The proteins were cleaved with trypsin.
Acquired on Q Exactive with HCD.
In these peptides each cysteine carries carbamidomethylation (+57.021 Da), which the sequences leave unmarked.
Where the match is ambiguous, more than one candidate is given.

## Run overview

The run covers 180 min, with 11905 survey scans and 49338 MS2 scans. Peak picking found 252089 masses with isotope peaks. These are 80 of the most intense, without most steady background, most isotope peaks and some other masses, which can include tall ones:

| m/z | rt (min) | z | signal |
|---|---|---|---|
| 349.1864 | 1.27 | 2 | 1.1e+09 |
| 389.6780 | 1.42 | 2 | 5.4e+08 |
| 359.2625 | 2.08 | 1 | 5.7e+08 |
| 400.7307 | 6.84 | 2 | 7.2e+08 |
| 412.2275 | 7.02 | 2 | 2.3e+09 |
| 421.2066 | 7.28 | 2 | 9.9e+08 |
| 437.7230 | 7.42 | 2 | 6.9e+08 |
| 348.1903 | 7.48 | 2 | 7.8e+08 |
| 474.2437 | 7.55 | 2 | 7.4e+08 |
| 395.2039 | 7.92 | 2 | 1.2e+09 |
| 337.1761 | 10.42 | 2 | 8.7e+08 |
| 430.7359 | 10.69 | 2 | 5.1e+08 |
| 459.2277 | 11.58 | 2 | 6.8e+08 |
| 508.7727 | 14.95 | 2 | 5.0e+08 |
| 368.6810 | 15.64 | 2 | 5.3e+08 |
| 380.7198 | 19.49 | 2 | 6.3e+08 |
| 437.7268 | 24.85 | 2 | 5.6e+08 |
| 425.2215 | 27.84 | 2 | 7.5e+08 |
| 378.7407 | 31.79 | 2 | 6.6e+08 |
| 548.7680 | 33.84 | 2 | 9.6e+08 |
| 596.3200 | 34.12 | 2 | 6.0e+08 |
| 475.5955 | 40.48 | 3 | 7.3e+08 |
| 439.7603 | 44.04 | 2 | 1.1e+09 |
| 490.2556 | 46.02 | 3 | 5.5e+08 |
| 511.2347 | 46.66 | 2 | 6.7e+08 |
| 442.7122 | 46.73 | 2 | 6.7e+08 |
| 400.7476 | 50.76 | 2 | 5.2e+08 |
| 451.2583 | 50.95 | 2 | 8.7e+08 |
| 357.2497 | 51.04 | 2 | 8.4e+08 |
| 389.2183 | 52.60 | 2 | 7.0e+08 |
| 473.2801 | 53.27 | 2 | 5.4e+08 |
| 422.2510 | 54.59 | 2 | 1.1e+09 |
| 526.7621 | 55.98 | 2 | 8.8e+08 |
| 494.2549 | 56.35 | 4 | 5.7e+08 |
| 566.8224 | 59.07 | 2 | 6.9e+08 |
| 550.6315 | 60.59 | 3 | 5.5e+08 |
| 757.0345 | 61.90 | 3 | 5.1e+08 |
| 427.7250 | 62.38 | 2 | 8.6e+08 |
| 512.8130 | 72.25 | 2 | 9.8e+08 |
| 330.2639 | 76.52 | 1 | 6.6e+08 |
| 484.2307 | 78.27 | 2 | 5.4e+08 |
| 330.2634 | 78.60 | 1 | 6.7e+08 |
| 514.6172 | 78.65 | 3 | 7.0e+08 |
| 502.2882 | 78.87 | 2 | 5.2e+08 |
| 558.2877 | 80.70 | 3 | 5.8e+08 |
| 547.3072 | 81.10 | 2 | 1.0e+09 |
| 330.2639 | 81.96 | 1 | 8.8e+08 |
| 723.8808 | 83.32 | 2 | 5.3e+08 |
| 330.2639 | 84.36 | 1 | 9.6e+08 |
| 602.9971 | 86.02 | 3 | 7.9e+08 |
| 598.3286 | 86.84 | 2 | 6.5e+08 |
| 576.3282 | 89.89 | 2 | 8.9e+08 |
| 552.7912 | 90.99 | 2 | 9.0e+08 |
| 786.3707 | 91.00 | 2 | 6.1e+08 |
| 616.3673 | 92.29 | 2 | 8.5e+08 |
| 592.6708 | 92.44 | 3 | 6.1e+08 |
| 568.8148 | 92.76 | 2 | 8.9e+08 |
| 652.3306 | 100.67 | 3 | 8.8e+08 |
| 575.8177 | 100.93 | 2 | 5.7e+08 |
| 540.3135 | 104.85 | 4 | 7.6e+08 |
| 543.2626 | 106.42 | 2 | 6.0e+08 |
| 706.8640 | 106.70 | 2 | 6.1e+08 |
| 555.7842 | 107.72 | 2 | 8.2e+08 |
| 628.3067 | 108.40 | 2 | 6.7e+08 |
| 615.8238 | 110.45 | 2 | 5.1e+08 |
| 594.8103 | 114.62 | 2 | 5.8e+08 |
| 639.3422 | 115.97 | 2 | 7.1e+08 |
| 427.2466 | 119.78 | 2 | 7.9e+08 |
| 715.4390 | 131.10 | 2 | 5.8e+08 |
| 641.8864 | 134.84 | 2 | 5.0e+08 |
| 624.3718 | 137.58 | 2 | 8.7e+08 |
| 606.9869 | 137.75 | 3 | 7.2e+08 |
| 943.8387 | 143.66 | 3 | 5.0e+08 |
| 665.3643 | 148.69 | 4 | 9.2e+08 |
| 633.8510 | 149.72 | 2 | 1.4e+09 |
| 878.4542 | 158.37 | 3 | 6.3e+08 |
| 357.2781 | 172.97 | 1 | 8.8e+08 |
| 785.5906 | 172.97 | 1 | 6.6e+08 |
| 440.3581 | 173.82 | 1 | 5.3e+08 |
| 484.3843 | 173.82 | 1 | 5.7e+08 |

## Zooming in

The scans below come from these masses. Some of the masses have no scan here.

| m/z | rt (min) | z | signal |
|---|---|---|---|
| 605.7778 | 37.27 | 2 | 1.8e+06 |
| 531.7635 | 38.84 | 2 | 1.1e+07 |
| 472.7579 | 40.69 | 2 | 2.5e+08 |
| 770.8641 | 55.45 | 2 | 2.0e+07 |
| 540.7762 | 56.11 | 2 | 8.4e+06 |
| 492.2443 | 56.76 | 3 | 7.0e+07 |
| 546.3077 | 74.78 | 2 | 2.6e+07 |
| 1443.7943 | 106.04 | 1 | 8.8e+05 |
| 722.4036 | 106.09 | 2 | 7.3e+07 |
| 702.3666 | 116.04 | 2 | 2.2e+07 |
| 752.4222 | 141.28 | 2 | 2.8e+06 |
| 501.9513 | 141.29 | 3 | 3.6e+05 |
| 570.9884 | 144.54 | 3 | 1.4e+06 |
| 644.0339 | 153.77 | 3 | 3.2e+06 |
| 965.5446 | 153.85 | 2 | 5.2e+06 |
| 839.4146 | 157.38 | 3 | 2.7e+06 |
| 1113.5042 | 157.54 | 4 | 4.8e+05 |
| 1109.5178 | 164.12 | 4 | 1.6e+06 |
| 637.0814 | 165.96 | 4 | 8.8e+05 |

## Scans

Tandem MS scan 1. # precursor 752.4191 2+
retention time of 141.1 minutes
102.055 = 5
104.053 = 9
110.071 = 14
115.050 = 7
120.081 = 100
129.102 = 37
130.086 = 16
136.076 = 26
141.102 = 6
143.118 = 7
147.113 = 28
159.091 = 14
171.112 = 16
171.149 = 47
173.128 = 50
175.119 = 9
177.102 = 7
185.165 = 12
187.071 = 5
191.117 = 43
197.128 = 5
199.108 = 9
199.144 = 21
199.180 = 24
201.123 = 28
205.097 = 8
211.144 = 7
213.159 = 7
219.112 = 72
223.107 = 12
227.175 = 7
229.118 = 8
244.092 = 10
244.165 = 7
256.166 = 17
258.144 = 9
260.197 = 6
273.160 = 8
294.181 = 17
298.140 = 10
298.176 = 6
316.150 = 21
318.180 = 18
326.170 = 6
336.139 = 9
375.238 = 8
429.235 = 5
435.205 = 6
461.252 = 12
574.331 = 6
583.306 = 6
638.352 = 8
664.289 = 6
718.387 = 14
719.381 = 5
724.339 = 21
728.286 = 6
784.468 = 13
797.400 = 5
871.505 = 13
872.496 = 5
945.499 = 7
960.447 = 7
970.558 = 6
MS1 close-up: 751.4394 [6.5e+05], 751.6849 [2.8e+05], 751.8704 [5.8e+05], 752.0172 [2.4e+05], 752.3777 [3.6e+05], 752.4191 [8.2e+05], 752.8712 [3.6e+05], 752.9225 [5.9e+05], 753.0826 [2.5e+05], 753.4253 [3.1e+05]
Match: VVGFMVSPLLWQK
Assignment confidence: confident, 99%
Next best: none close
Ion assignments:
104.053	imm(M)
120.081	imm(F)
129.102	y1-H2O
130.086	y1-NH3
147.113	y1
159.091	imm(W)
171.149	a2
199.144	b2
256.166	b3
258.144	y2-NH3
298.176	int. SPL
336.139	int. GFM
435.205	int. VGFM
461.252	y3
574.331	y4
784.468	y6
871.505	y7
970.558	y8

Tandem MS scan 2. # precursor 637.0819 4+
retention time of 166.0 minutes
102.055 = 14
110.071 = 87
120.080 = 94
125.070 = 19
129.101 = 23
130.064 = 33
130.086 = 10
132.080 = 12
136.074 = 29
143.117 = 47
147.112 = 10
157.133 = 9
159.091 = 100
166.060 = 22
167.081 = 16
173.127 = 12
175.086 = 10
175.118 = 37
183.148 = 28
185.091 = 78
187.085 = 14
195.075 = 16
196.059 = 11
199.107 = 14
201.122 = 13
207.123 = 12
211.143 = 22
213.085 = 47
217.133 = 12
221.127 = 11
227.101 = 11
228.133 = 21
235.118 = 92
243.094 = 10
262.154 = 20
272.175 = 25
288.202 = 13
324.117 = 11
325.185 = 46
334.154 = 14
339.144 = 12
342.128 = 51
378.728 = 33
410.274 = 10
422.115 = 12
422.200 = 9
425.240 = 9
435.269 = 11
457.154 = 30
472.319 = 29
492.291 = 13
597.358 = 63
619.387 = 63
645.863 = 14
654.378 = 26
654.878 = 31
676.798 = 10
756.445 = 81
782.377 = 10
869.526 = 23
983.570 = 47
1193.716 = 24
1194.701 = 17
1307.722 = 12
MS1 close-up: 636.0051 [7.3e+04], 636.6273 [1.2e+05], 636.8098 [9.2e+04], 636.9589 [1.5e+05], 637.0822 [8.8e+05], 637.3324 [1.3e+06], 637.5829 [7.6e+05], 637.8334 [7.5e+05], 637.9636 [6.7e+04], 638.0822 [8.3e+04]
Match: no confident match

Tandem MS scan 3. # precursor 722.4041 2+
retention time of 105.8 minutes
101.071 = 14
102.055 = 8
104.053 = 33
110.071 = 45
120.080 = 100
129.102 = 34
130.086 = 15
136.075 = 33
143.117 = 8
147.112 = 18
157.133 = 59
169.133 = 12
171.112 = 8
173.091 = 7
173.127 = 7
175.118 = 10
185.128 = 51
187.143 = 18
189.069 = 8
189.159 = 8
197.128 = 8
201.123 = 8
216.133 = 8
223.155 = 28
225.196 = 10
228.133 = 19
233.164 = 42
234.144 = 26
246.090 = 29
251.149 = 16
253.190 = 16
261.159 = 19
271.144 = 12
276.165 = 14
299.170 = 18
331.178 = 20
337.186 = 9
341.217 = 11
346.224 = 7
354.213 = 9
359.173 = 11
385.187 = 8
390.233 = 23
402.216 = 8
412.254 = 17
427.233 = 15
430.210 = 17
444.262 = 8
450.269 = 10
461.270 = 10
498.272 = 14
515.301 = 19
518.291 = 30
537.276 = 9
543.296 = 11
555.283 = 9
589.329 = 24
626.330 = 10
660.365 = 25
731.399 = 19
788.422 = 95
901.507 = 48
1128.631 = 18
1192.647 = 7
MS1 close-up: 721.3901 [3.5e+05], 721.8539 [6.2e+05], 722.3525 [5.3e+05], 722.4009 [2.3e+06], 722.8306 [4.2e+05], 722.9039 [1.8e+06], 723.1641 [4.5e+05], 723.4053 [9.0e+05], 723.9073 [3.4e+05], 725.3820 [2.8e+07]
Match: ALMGGLLGAAAGAGVSK
Assignment confidence: confident, 99%
Next best: none close
Ion assignments:
104.053	imm(M)
129.102	y1-H2O
130.086	y1-NH3
143.117	int. GL-CO
147.112	y1
157.133	a2
171.112	int. GL
185.128	b2
189.069	int. MG
216.133	y2-H2O
228.133	int. GGL
234.144	y2
246.090	int. MGG
341.217	int. GGLL
359.173	int. LMGG
390.233	y4
402.216	a5
430.210	b5
461.270	y5
515.301	a6
518.291	y6
543.296	b6
589.329	y7
660.365	y8
731.399	y9
788.422	y10
901.507	y11
1128.631	y14
1192.647	b15-H2O

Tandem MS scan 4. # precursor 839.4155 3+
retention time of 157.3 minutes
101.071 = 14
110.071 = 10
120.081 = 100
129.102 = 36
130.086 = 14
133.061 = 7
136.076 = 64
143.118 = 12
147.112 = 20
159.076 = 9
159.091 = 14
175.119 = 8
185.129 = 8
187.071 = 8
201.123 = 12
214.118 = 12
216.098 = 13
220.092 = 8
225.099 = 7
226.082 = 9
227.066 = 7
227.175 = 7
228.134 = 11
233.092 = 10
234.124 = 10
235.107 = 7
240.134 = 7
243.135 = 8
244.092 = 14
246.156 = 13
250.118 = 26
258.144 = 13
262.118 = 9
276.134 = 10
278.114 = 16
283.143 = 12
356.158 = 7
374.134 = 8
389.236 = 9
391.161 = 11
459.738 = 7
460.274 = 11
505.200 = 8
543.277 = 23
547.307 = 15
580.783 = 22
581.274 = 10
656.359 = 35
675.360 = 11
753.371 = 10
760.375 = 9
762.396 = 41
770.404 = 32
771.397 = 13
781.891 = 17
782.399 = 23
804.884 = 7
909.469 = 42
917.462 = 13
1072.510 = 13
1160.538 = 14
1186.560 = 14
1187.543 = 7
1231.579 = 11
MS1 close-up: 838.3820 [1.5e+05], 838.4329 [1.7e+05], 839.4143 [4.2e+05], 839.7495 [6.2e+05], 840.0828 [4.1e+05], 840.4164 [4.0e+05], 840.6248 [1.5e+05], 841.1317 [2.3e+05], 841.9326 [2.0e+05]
Match: KGDELLNFQDAVNYFSQSALEK
Assignment confidence: confident, 99%
Next best: none close
Ion assignments:
101.071	imm(Q)
120.081	imm(F)
129.102	y1-H2O
130.086	y1-NH3
136.076	imm(Y)
147.112	y1
159.076	int. SA
185.129	int. AL
187.071	int. DA
214.118	int. VN
216.098	int. SQ
227.175	int. LL
228.134	int. LN
234.124	int. NF-CO
235.107	int. FS
243.135	int. EL
244.092	int. QD
250.118	int. NY-CO
258.144	y2-H2O
262.118	int. NF
276.134	int. FQ
278.114	int. NY
283.143	b3-H2O
389.236	y3
391.161	int. FQD
460.274	y4
505.200	int. NFQD
543.277	b5
547.307	y5
580.783	b10²⁺
656.359	b6
675.360	y6
753.371	b7-NH3
762.396	y7
770.404	b7
909.469	y8
917.462	b8
1072.510	y9
1160.538	b10
1186.560	y10
1231.579	b11

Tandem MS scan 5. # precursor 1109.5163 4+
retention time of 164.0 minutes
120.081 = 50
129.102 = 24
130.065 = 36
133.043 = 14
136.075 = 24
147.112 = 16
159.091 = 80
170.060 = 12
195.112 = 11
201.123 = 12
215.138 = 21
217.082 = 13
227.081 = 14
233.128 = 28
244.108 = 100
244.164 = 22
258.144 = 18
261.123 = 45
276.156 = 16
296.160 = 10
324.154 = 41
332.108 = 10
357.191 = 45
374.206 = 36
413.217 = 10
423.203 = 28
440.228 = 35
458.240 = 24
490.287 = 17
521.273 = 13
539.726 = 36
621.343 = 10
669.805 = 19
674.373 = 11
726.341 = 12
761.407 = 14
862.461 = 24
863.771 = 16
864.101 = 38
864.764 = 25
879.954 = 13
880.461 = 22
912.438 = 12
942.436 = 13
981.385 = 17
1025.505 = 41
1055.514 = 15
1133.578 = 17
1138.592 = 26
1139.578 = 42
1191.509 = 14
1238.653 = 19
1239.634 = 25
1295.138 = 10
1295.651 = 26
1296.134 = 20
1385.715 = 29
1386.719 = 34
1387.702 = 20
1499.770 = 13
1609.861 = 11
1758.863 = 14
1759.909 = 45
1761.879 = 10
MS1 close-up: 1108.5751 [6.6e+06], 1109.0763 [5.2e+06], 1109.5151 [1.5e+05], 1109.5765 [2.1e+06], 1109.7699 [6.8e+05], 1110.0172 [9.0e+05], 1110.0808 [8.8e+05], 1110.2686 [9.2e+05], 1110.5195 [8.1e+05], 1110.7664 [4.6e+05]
Match: DIWYHNLIDNASEDCPPEPMNAEDPLFLLYTSGSTGKPK
Assignment confidence: probable, 90%
Next best: none close
Ion assignments:
120.081	imm(F)
129.102	y1-H2O
133.043	imm(C(cam))
136.075	imm(Y)
147.112	y1
159.091	imm(W)
201.123	a2
244.164	y2
324.154	int. PPE
332.108	int. SED
669.805	b11-NH3²⁺
674.373	y7
761.407	y8
862.461	y9
863.771	y24³⁺
864.101	y24³⁺ 13C
942.436	b7
1025.505	y10
1055.514	b8
1133.578	y21²⁺
1138.592	y11
1295.138	y24²⁺
1295.651	y24²⁺ 13C

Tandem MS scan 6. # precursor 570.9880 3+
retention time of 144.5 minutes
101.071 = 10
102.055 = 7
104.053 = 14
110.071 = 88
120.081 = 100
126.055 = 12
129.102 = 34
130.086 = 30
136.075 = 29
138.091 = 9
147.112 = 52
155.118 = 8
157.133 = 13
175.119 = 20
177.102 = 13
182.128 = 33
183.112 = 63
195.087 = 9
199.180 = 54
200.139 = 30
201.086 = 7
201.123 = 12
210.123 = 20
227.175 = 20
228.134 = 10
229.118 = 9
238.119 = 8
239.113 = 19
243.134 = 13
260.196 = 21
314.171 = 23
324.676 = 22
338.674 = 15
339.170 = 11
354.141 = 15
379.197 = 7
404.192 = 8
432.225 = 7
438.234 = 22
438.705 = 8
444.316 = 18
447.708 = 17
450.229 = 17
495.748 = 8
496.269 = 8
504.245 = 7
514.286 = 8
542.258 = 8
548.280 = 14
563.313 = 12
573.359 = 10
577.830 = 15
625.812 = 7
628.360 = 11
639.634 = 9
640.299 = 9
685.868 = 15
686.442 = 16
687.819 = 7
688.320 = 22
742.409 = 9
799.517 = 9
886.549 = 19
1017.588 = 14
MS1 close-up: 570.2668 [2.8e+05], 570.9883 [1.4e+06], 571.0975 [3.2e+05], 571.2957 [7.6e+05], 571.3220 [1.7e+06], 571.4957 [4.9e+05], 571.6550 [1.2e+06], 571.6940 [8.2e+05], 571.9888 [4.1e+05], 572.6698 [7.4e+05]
Match: no confident match

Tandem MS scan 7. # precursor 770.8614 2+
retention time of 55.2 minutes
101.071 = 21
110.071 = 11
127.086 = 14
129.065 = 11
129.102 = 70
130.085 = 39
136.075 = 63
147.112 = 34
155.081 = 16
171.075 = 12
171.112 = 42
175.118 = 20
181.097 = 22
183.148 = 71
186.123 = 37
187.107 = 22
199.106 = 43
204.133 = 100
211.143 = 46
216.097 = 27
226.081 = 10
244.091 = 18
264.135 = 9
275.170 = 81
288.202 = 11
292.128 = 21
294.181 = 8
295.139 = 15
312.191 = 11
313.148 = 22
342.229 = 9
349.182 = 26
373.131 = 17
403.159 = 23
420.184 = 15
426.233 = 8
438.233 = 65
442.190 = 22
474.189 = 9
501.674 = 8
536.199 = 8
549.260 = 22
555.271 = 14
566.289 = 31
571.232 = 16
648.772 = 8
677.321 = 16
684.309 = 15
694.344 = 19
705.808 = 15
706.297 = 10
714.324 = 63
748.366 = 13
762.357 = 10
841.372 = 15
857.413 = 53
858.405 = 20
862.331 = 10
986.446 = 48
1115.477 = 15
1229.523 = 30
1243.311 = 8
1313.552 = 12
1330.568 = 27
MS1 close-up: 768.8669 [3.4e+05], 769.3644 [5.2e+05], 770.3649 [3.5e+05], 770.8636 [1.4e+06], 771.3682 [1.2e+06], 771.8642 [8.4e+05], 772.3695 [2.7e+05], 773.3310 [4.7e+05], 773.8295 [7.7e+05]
Match: LPTNEEYQQYAGK
Assignment confidence: confident, 99%
Next best: none close
Ion assignments:
101.071	imm(Q)
129.065	int. AG
129.102	y1-H2O
130.085	y1-NH3
136.075	imm(Y)
147.112	y1
171.112	int. PT-CO
181.097	int. PT-H2O
183.148	a2
186.123	y2-H2O
187.107	y2-NH3
199.106	int. PT
204.133	y2
211.143	b2
216.097	int. TN
226.081	int. NE-H2O
244.091	int. NE
264.135	int. YQ-CO
275.170	y3
292.128	int. YQ
294.181	b3-H2O
295.139	int. PTN-H2O
312.191	b3
313.148	int. PTN
373.131	int. NEE
420.184	int. YQQ
426.233	b4
438.233	y4
442.190	int. PTNE
536.199	int. NEEY
549.260	y5-NH3
555.271	b5
566.289	y5
571.232	int. PTNEE
677.321	y6-NH3
684.309	b6
694.344	y6
705.808	y12-NH3²⁺
714.324	y12²⁺
762.357	p-NH3²⁺
857.413	y7
986.446	y8
1115.477	y9
1229.523	y10
1313.552	y11-NH3
1330.568	y11

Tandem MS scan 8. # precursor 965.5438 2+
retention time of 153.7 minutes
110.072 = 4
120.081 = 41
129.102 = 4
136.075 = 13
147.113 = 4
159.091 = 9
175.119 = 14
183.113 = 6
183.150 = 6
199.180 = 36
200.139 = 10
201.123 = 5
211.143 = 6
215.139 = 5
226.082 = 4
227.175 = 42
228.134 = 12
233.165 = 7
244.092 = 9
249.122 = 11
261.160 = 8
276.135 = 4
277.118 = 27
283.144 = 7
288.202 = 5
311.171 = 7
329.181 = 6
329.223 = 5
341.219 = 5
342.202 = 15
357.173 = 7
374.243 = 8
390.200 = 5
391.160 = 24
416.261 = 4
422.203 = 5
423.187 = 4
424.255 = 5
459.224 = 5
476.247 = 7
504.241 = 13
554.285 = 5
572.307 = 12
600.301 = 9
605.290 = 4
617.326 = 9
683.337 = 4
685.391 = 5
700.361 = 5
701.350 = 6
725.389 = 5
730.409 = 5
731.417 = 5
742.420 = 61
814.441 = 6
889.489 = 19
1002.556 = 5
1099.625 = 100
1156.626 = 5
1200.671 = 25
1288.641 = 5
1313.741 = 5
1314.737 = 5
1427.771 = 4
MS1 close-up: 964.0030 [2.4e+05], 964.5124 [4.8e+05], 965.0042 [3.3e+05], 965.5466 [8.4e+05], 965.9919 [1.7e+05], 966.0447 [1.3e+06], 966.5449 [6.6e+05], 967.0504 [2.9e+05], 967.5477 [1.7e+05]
Match: LIFENLTPLFPTQQLR
Assignment confidence: confident, 99%
Next best: none close
Ion assignments:
120.081	imm(F)
175.119	y1
183.150	int. PL-CO
199.180	a2
200.139	int. NL-CO
211.143	int. PL
215.139	int. LT
226.082	int. EN-H2O
227.175	b2
228.134	int. NL
233.165	int. IF-CO
244.092	int. EN
249.122	int. FE-CO
261.160	int. IF
277.118	int. FE
288.202	y2
311.171	int. NLT-H2O
329.181	int. NLT
374.243	b3
390.200	int. IFE
391.160	int. FEN
416.261	y3
504.241	int. IFEN
600.301	b5-NH3
617.326	b5
725.389	y6-NH3
730.409	b6
742.420	y6
814.441	b7-NH3
889.489	y7
1099.625	y9
1200.671	y10

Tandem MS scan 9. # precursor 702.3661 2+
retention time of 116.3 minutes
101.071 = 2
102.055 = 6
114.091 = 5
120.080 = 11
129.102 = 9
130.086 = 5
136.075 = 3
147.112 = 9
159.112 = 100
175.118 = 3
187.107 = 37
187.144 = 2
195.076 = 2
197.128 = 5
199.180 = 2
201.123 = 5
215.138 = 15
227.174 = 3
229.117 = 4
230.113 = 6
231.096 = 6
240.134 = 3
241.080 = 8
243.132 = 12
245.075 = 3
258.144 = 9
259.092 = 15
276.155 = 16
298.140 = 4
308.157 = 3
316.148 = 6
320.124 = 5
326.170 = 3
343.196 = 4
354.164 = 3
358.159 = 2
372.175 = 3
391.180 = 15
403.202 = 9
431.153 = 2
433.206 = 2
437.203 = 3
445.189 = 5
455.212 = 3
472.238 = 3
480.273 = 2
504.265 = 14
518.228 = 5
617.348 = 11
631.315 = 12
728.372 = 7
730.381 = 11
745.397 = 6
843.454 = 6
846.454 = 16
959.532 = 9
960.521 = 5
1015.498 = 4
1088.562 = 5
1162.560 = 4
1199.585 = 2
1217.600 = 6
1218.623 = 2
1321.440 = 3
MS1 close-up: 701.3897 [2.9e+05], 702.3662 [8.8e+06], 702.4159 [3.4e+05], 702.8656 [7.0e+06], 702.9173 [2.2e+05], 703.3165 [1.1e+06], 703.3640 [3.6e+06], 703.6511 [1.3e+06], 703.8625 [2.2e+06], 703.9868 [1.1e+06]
Match: SVEELTQLLDEK
Assignment confidence: confident, 99%
Next best: none close
Ion assignments:
101.071	imm(Q)
102.055	imm(E)
129.102	y1-H2O
130.086	y1-NH3
147.112	y1
159.112	a2
187.107	b2
187.144	int. LT-CO
197.128	int. LT-H2O
199.180	int. LL-CO
201.123	int. VE-CO
215.138	int. LT
227.174	int. LL
229.117	int. VE
230.113	int. TQ
231.096	int. EE-CO
241.080	int. EE-H2O
243.132	int. EL
245.075	int. DE
258.144	y2-H2O
259.092	int. EE
276.155	y2
298.140	b3-H2O
316.148	b3
343.196	int. LTQ
354.164	int. EEL-H2O
358.159	int. VEE
372.175	int. EEL
391.180	y3
445.189	b4
472.238	int. ELTQ
480.273	y8²⁺
504.265	y4
617.348	y5
728.372	y6-NH3
745.397	y6
846.454	y7
959.532	y8

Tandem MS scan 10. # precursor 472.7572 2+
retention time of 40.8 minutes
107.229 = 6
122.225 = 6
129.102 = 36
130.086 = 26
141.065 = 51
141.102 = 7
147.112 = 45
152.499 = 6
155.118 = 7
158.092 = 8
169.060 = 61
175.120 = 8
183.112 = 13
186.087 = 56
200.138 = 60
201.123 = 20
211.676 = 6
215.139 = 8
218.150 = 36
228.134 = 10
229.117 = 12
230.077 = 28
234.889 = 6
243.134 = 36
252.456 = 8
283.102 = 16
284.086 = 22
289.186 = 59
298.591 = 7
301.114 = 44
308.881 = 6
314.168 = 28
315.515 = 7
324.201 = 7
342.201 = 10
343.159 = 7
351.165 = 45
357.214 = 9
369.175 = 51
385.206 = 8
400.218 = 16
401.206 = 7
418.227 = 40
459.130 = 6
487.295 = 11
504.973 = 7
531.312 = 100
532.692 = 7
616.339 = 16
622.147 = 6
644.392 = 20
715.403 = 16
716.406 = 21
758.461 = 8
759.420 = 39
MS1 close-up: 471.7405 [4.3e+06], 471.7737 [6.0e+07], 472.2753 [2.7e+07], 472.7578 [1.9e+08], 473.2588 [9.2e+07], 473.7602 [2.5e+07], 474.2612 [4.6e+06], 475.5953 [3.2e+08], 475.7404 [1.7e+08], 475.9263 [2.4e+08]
Match: ANDILEAAK
Assignment confidence: confident, 99%
Next best: none close
Ion assignments:
129.102	y1-H2O
130.086	y1-NH3
147.112	y1
158.092	a2
169.060	b2-NH3
186.087	b2
200.138	y2-H2O
201.123	y2-NH3
215.139	int. LE-CO
218.150	y2
229.117	int. DI
230.077	int. ND
243.134	int. LE
283.102	b3-H2O
284.086	b3-NH3
289.186	y3
301.114	b3
314.168	int. LEA
342.201	int. DIL
343.159	int. NDI
385.206	int. LEAA
400.218	y4-H2O
401.206	y4-NH3
418.227	y4
531.312	y5
644.392	y6
759.420	y7

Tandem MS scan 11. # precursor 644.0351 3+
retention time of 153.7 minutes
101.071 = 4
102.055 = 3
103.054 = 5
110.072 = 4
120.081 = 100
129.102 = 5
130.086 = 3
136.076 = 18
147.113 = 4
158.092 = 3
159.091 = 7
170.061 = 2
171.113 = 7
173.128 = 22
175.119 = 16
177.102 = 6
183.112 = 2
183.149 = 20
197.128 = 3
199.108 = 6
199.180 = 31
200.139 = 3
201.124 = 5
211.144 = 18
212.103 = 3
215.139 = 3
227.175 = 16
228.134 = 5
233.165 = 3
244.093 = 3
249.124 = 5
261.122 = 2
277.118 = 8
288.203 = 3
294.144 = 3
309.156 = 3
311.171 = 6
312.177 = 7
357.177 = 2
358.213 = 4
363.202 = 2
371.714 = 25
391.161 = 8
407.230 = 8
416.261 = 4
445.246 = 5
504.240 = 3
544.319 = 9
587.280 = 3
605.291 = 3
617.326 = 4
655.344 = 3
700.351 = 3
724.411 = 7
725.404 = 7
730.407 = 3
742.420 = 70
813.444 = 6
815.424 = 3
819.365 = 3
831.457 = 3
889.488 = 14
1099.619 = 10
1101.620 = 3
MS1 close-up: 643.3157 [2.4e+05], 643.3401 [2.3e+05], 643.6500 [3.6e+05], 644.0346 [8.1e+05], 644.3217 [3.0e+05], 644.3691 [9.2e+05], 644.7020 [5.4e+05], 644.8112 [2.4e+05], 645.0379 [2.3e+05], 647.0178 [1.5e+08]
The same neutral mass as scan 8, at another charge and at about the same time. Recurring here: that scan's b5, b6, y1, y2, y3, y6, y7 and y9.
Match: LIFENLTPLFPTQQLR
Assignment confidence: confident, 99%
Next best: none close
Ion assignments:
101.071	imm(Q)
102.055	imm(E)
120.081	imm(F)
158.092	y1-NH3
171.113	int. TP-CO
175.119	y1
183.149	int. PL-CO
197.128	int. LT-H2O
199.108	int. TP
199.180	a2
200.139	int. NL-CO
211.144	int. PL
215.139	int. LT
227.175	b2
228.134	int. NL
244.093	int. EN
249.124	int. FE-CO
277.118	int. FE
288.203	y2
357.177	int. ENL
358.213	int. PLF
363.202	y6-NH3²⁺
371.714	y6²⁺
391.161	int. FEN
416.261	y3
445.246	y7²⁺
544.319	y4
617.326	b5
724.411	y6-H2O
725.404	y6-NH3
730.407	b6
742.420	y6
813.444	b7-H2O
831.457	b7
889.488	y7
1099.619	y9

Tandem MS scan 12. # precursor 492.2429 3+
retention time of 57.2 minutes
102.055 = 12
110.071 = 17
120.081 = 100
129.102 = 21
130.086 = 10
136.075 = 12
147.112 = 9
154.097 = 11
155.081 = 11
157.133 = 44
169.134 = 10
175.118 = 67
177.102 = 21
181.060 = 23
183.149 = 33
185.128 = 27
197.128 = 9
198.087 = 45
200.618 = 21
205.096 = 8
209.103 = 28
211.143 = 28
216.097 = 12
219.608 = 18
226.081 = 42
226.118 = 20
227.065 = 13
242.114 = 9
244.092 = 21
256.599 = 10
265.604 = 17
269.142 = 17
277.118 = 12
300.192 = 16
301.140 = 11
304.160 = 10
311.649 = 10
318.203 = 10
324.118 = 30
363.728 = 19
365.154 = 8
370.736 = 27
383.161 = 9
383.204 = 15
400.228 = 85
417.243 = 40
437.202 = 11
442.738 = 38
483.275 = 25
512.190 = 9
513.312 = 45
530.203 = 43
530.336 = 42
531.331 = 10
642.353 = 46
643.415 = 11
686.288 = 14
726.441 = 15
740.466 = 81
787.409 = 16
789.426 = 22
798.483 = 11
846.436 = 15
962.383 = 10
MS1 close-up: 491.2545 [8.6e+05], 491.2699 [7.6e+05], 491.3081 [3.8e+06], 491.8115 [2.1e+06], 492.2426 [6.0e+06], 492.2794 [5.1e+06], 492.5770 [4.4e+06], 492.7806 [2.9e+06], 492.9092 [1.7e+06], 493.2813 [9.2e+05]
Match: AHSSM[Oxidation]VGFELPQR
Assignment confidence: confident, 99%
Next best: none close
Ion assignments:
102.055	imm(E)
110.071	imm(H)
120.081	imm(F)
175.118	y1
200.618	y3²⁺
209.103	b2
256.599	b5-H2O²⁺
265.604	b5²⁺
365.154	b4-H2O
383.161	b4
383.204	y3-NH3
400.228	y3
512.190	b5-H2O
513.312	y4
530.203	b5
642.353	y5
686.288	b7
789.426	y6
846.436	y7

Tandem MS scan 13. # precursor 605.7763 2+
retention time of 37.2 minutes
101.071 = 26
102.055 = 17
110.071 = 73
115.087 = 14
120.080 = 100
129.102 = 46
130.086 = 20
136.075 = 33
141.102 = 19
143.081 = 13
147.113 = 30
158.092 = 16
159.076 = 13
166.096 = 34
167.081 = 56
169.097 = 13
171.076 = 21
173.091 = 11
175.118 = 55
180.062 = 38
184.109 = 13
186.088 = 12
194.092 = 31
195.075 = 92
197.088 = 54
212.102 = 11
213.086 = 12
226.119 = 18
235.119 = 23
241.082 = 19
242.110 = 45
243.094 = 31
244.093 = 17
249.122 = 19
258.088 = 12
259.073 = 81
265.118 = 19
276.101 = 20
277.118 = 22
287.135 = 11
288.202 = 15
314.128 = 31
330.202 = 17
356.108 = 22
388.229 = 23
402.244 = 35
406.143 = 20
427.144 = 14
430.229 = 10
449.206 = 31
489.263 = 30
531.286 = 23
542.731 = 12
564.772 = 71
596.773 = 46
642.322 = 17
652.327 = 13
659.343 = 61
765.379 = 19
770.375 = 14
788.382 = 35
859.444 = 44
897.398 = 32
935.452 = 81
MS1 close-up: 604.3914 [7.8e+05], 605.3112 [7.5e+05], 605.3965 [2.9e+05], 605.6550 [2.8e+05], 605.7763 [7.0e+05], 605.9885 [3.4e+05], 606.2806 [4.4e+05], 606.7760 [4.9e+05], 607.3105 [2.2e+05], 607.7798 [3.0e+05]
Match: QM[Oxidation]FEQENLR
Assignment confidence: confident, 99%
Next best: none close
Ion assignments:
101.071	a1
102.055	imm(E)
120.080	imm(F)
158.092	y1-NH3
175.118	y1
212.102	b2-CH4SO
258.088	b2-H2O
259.073	b2-NH3
276.101	b2
288.202	y2
402.244	y3
406.143	b3-NH3
531.286	y4
596.773	p-H2O²⁺
642.322	y5-NH3
659.343	y5
770.375	y6-H2O
788.382	y6
935.452	y7

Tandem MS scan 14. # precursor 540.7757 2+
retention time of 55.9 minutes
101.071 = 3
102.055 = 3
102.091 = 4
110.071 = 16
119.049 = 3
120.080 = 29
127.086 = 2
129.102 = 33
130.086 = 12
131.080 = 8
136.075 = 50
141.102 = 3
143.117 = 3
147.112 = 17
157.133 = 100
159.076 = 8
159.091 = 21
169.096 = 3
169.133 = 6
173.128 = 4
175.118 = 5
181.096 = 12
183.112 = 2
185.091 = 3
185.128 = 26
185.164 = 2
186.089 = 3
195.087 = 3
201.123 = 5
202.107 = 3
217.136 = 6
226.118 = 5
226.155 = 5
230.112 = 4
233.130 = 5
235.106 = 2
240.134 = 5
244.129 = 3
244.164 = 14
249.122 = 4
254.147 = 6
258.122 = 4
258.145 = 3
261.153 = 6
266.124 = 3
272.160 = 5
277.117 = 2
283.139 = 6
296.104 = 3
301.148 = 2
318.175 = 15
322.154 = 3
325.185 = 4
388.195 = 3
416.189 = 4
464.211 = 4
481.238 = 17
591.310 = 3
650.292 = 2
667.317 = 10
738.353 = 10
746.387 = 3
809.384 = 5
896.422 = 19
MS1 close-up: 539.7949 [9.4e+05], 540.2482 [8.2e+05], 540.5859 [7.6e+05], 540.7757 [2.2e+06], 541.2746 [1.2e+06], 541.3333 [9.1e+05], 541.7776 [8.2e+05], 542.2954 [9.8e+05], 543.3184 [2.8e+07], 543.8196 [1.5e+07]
Match: AISAAWYGNK
Assignment confidence: confident, 99%
Next best: none close
Ion assignments:
129.102	y1-H2O
130.086	y1-NH3
131.080	int. SA-CO
136.075	imm(Y)
147.112	y1
157.133	a2
159.076	int. SA
159.091	imm(W)
173.128	int. IS-CO
183.112	int. IS-H2O
185.128	b2
201.123	int. IS
230.112	int. SAA
244.129	y2-NH3
244.164	a3
254.147	b3-H2O
258.122	int. AW
261.153	y2
272.160	b3
301.148	y3-NH3
318.175	y3
325.185	b4-H2O
416.189	int. SAAW
464.211	y4-NH3
481.238	y4
650.292	y5-NH3
667.317	y5
738.353	y6
809.384	y7
896.422	y8

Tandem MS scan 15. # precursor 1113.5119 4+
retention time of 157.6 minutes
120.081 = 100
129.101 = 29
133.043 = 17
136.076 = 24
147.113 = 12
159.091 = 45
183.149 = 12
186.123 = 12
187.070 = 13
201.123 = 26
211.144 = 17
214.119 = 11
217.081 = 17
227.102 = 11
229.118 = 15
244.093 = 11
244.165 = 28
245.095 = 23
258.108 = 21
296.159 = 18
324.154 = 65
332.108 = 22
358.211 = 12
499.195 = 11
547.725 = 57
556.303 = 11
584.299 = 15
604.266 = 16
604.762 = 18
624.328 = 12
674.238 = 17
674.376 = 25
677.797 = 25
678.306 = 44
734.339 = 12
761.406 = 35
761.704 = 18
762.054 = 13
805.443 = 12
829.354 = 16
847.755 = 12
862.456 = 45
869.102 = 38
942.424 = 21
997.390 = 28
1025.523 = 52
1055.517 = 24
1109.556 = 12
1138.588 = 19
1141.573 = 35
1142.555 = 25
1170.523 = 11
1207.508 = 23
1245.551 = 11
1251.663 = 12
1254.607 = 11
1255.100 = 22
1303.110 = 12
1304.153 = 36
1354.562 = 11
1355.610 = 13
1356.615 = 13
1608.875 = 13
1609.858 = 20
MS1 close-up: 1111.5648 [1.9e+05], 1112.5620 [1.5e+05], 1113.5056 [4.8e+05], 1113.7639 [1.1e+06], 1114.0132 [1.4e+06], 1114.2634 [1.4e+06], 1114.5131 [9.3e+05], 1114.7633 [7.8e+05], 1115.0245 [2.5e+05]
Compared with scan 5, this peptide measures about 15.98 Da heavier. The peaks in common include scan 5's b8, y1, y2, y7, y8, y9, y10 and y11. Shifted by that mass, divided by the ion's charge: scan 5's y21²⁺ to 1141.573, y24²⁺ to 1303.110, y24³⁺ to 869.102.
Match: DIWYHNLIDNASEDCPPEPM[Oxidation]NAEDPLFLLYTSGSTGKPK
Assignment confidence: probable, 90%
Next best: none close
Ion assignments:
120.081	imm(F)
129.101	y1-H2O
133.043	imm(C(cam))
136.076	imm(Y)
147.113	y1
159.091	imm(W)
183.149	int. PL-CO
186.123	int. GK
201.123	a2
211.144	int. PL
217.081	int. SE
227.102	int. PE
229.118	b2
244.165	y2
245.095	int. PM[Oxidation]
324.154	int. PPE
332.108	int. SED
358.211	int. PLF
674.238	int. PM[Oxidation]NAED
674.376	y7
678.306	b11²⁺
761.406	y8
829.354	b6
862.456	y9
869.102	y24³⁺
942.424	b7
1025.523	y10
1055.517	b8
1109.556	y21-CH4SO²⁺
1138.588	y11
1141.573	y21²⁺
1170.523	y32³⁺
1207.508	b20²⁺
1251.663	y12
1254.607	y23²⁺
1255.100	y23²⁺ 13C
1303.110	y24²⁺
1355.610	b11
1356.615	b11 13C
1608.875	y15

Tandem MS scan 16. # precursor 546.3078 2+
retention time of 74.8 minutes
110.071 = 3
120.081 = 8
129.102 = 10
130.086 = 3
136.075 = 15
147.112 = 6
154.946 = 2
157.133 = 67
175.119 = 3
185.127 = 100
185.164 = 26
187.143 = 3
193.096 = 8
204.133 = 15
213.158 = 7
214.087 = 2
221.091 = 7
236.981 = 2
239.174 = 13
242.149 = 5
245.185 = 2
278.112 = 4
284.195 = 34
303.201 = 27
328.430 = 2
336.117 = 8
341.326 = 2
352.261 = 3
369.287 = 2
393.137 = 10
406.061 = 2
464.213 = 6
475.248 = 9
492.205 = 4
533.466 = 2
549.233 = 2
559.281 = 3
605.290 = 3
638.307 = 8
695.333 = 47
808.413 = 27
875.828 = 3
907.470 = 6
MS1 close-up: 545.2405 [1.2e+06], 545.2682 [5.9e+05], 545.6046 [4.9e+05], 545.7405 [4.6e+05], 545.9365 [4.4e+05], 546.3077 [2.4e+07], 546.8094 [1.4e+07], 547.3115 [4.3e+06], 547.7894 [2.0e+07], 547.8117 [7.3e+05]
Match: ALVIGYGDVGK
Assignment confidence: confident, 99%
Next best: none close
Ion assignments:
129.102	y1-H2O
130.086	y1-NH3
136.075	imm(Y)
147.112	y1
157.133	a2
185.127	b2
185.164	int. LV-CO
193.096	int. GY-CO
204.133	y2
213.158	int. LV
221.091	int. GY
278.112	int. GYG
284.195	b3
303.201	y3
336.117	int. YGD
393.137	int. GYGD
475.248	y5
638.307	y6
695.333	y7
808.413	y8

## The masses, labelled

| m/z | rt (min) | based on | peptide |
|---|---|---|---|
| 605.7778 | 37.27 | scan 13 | QM[Oxidation]FEQENLR |
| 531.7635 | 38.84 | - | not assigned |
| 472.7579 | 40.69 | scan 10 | ANDILEAAK |
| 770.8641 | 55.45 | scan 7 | LPTNEEYQQYAGK |
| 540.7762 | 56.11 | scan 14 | AISAAWYGNK |
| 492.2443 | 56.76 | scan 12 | AHSSM[Oxidation]VGFELPQR |
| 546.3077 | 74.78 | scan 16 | ALVIGYGDVGK |
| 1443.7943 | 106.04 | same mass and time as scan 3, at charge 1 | ALMGGLLGAAAGAGVSK |
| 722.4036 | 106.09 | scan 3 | ALMGGLLGAAAGAGVSK |
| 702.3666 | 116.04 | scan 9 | SVEELTQLLDEK |
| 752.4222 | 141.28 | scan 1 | VVGFMVSPLLWQK |
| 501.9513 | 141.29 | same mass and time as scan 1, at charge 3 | VVGFMVSPLLWQK |
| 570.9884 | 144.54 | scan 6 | not assigned |
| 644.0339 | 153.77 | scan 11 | LIFENLTPLFPTQQLR |
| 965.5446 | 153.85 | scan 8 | LIFENLTPLFPTQQLR |
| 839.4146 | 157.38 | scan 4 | KGDELLNFQDAVNYFSQSALEK |
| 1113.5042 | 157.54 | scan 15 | DIWYHNLIDNASEDCPPEPM[Oxidation]NAEDPLFLLYTSGSTGKPK |
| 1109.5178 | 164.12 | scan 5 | DIWYHNLIDNASEDCPPEPMNAEDPLFLLYTSGSTGKPK |
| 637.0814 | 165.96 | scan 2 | not assigned |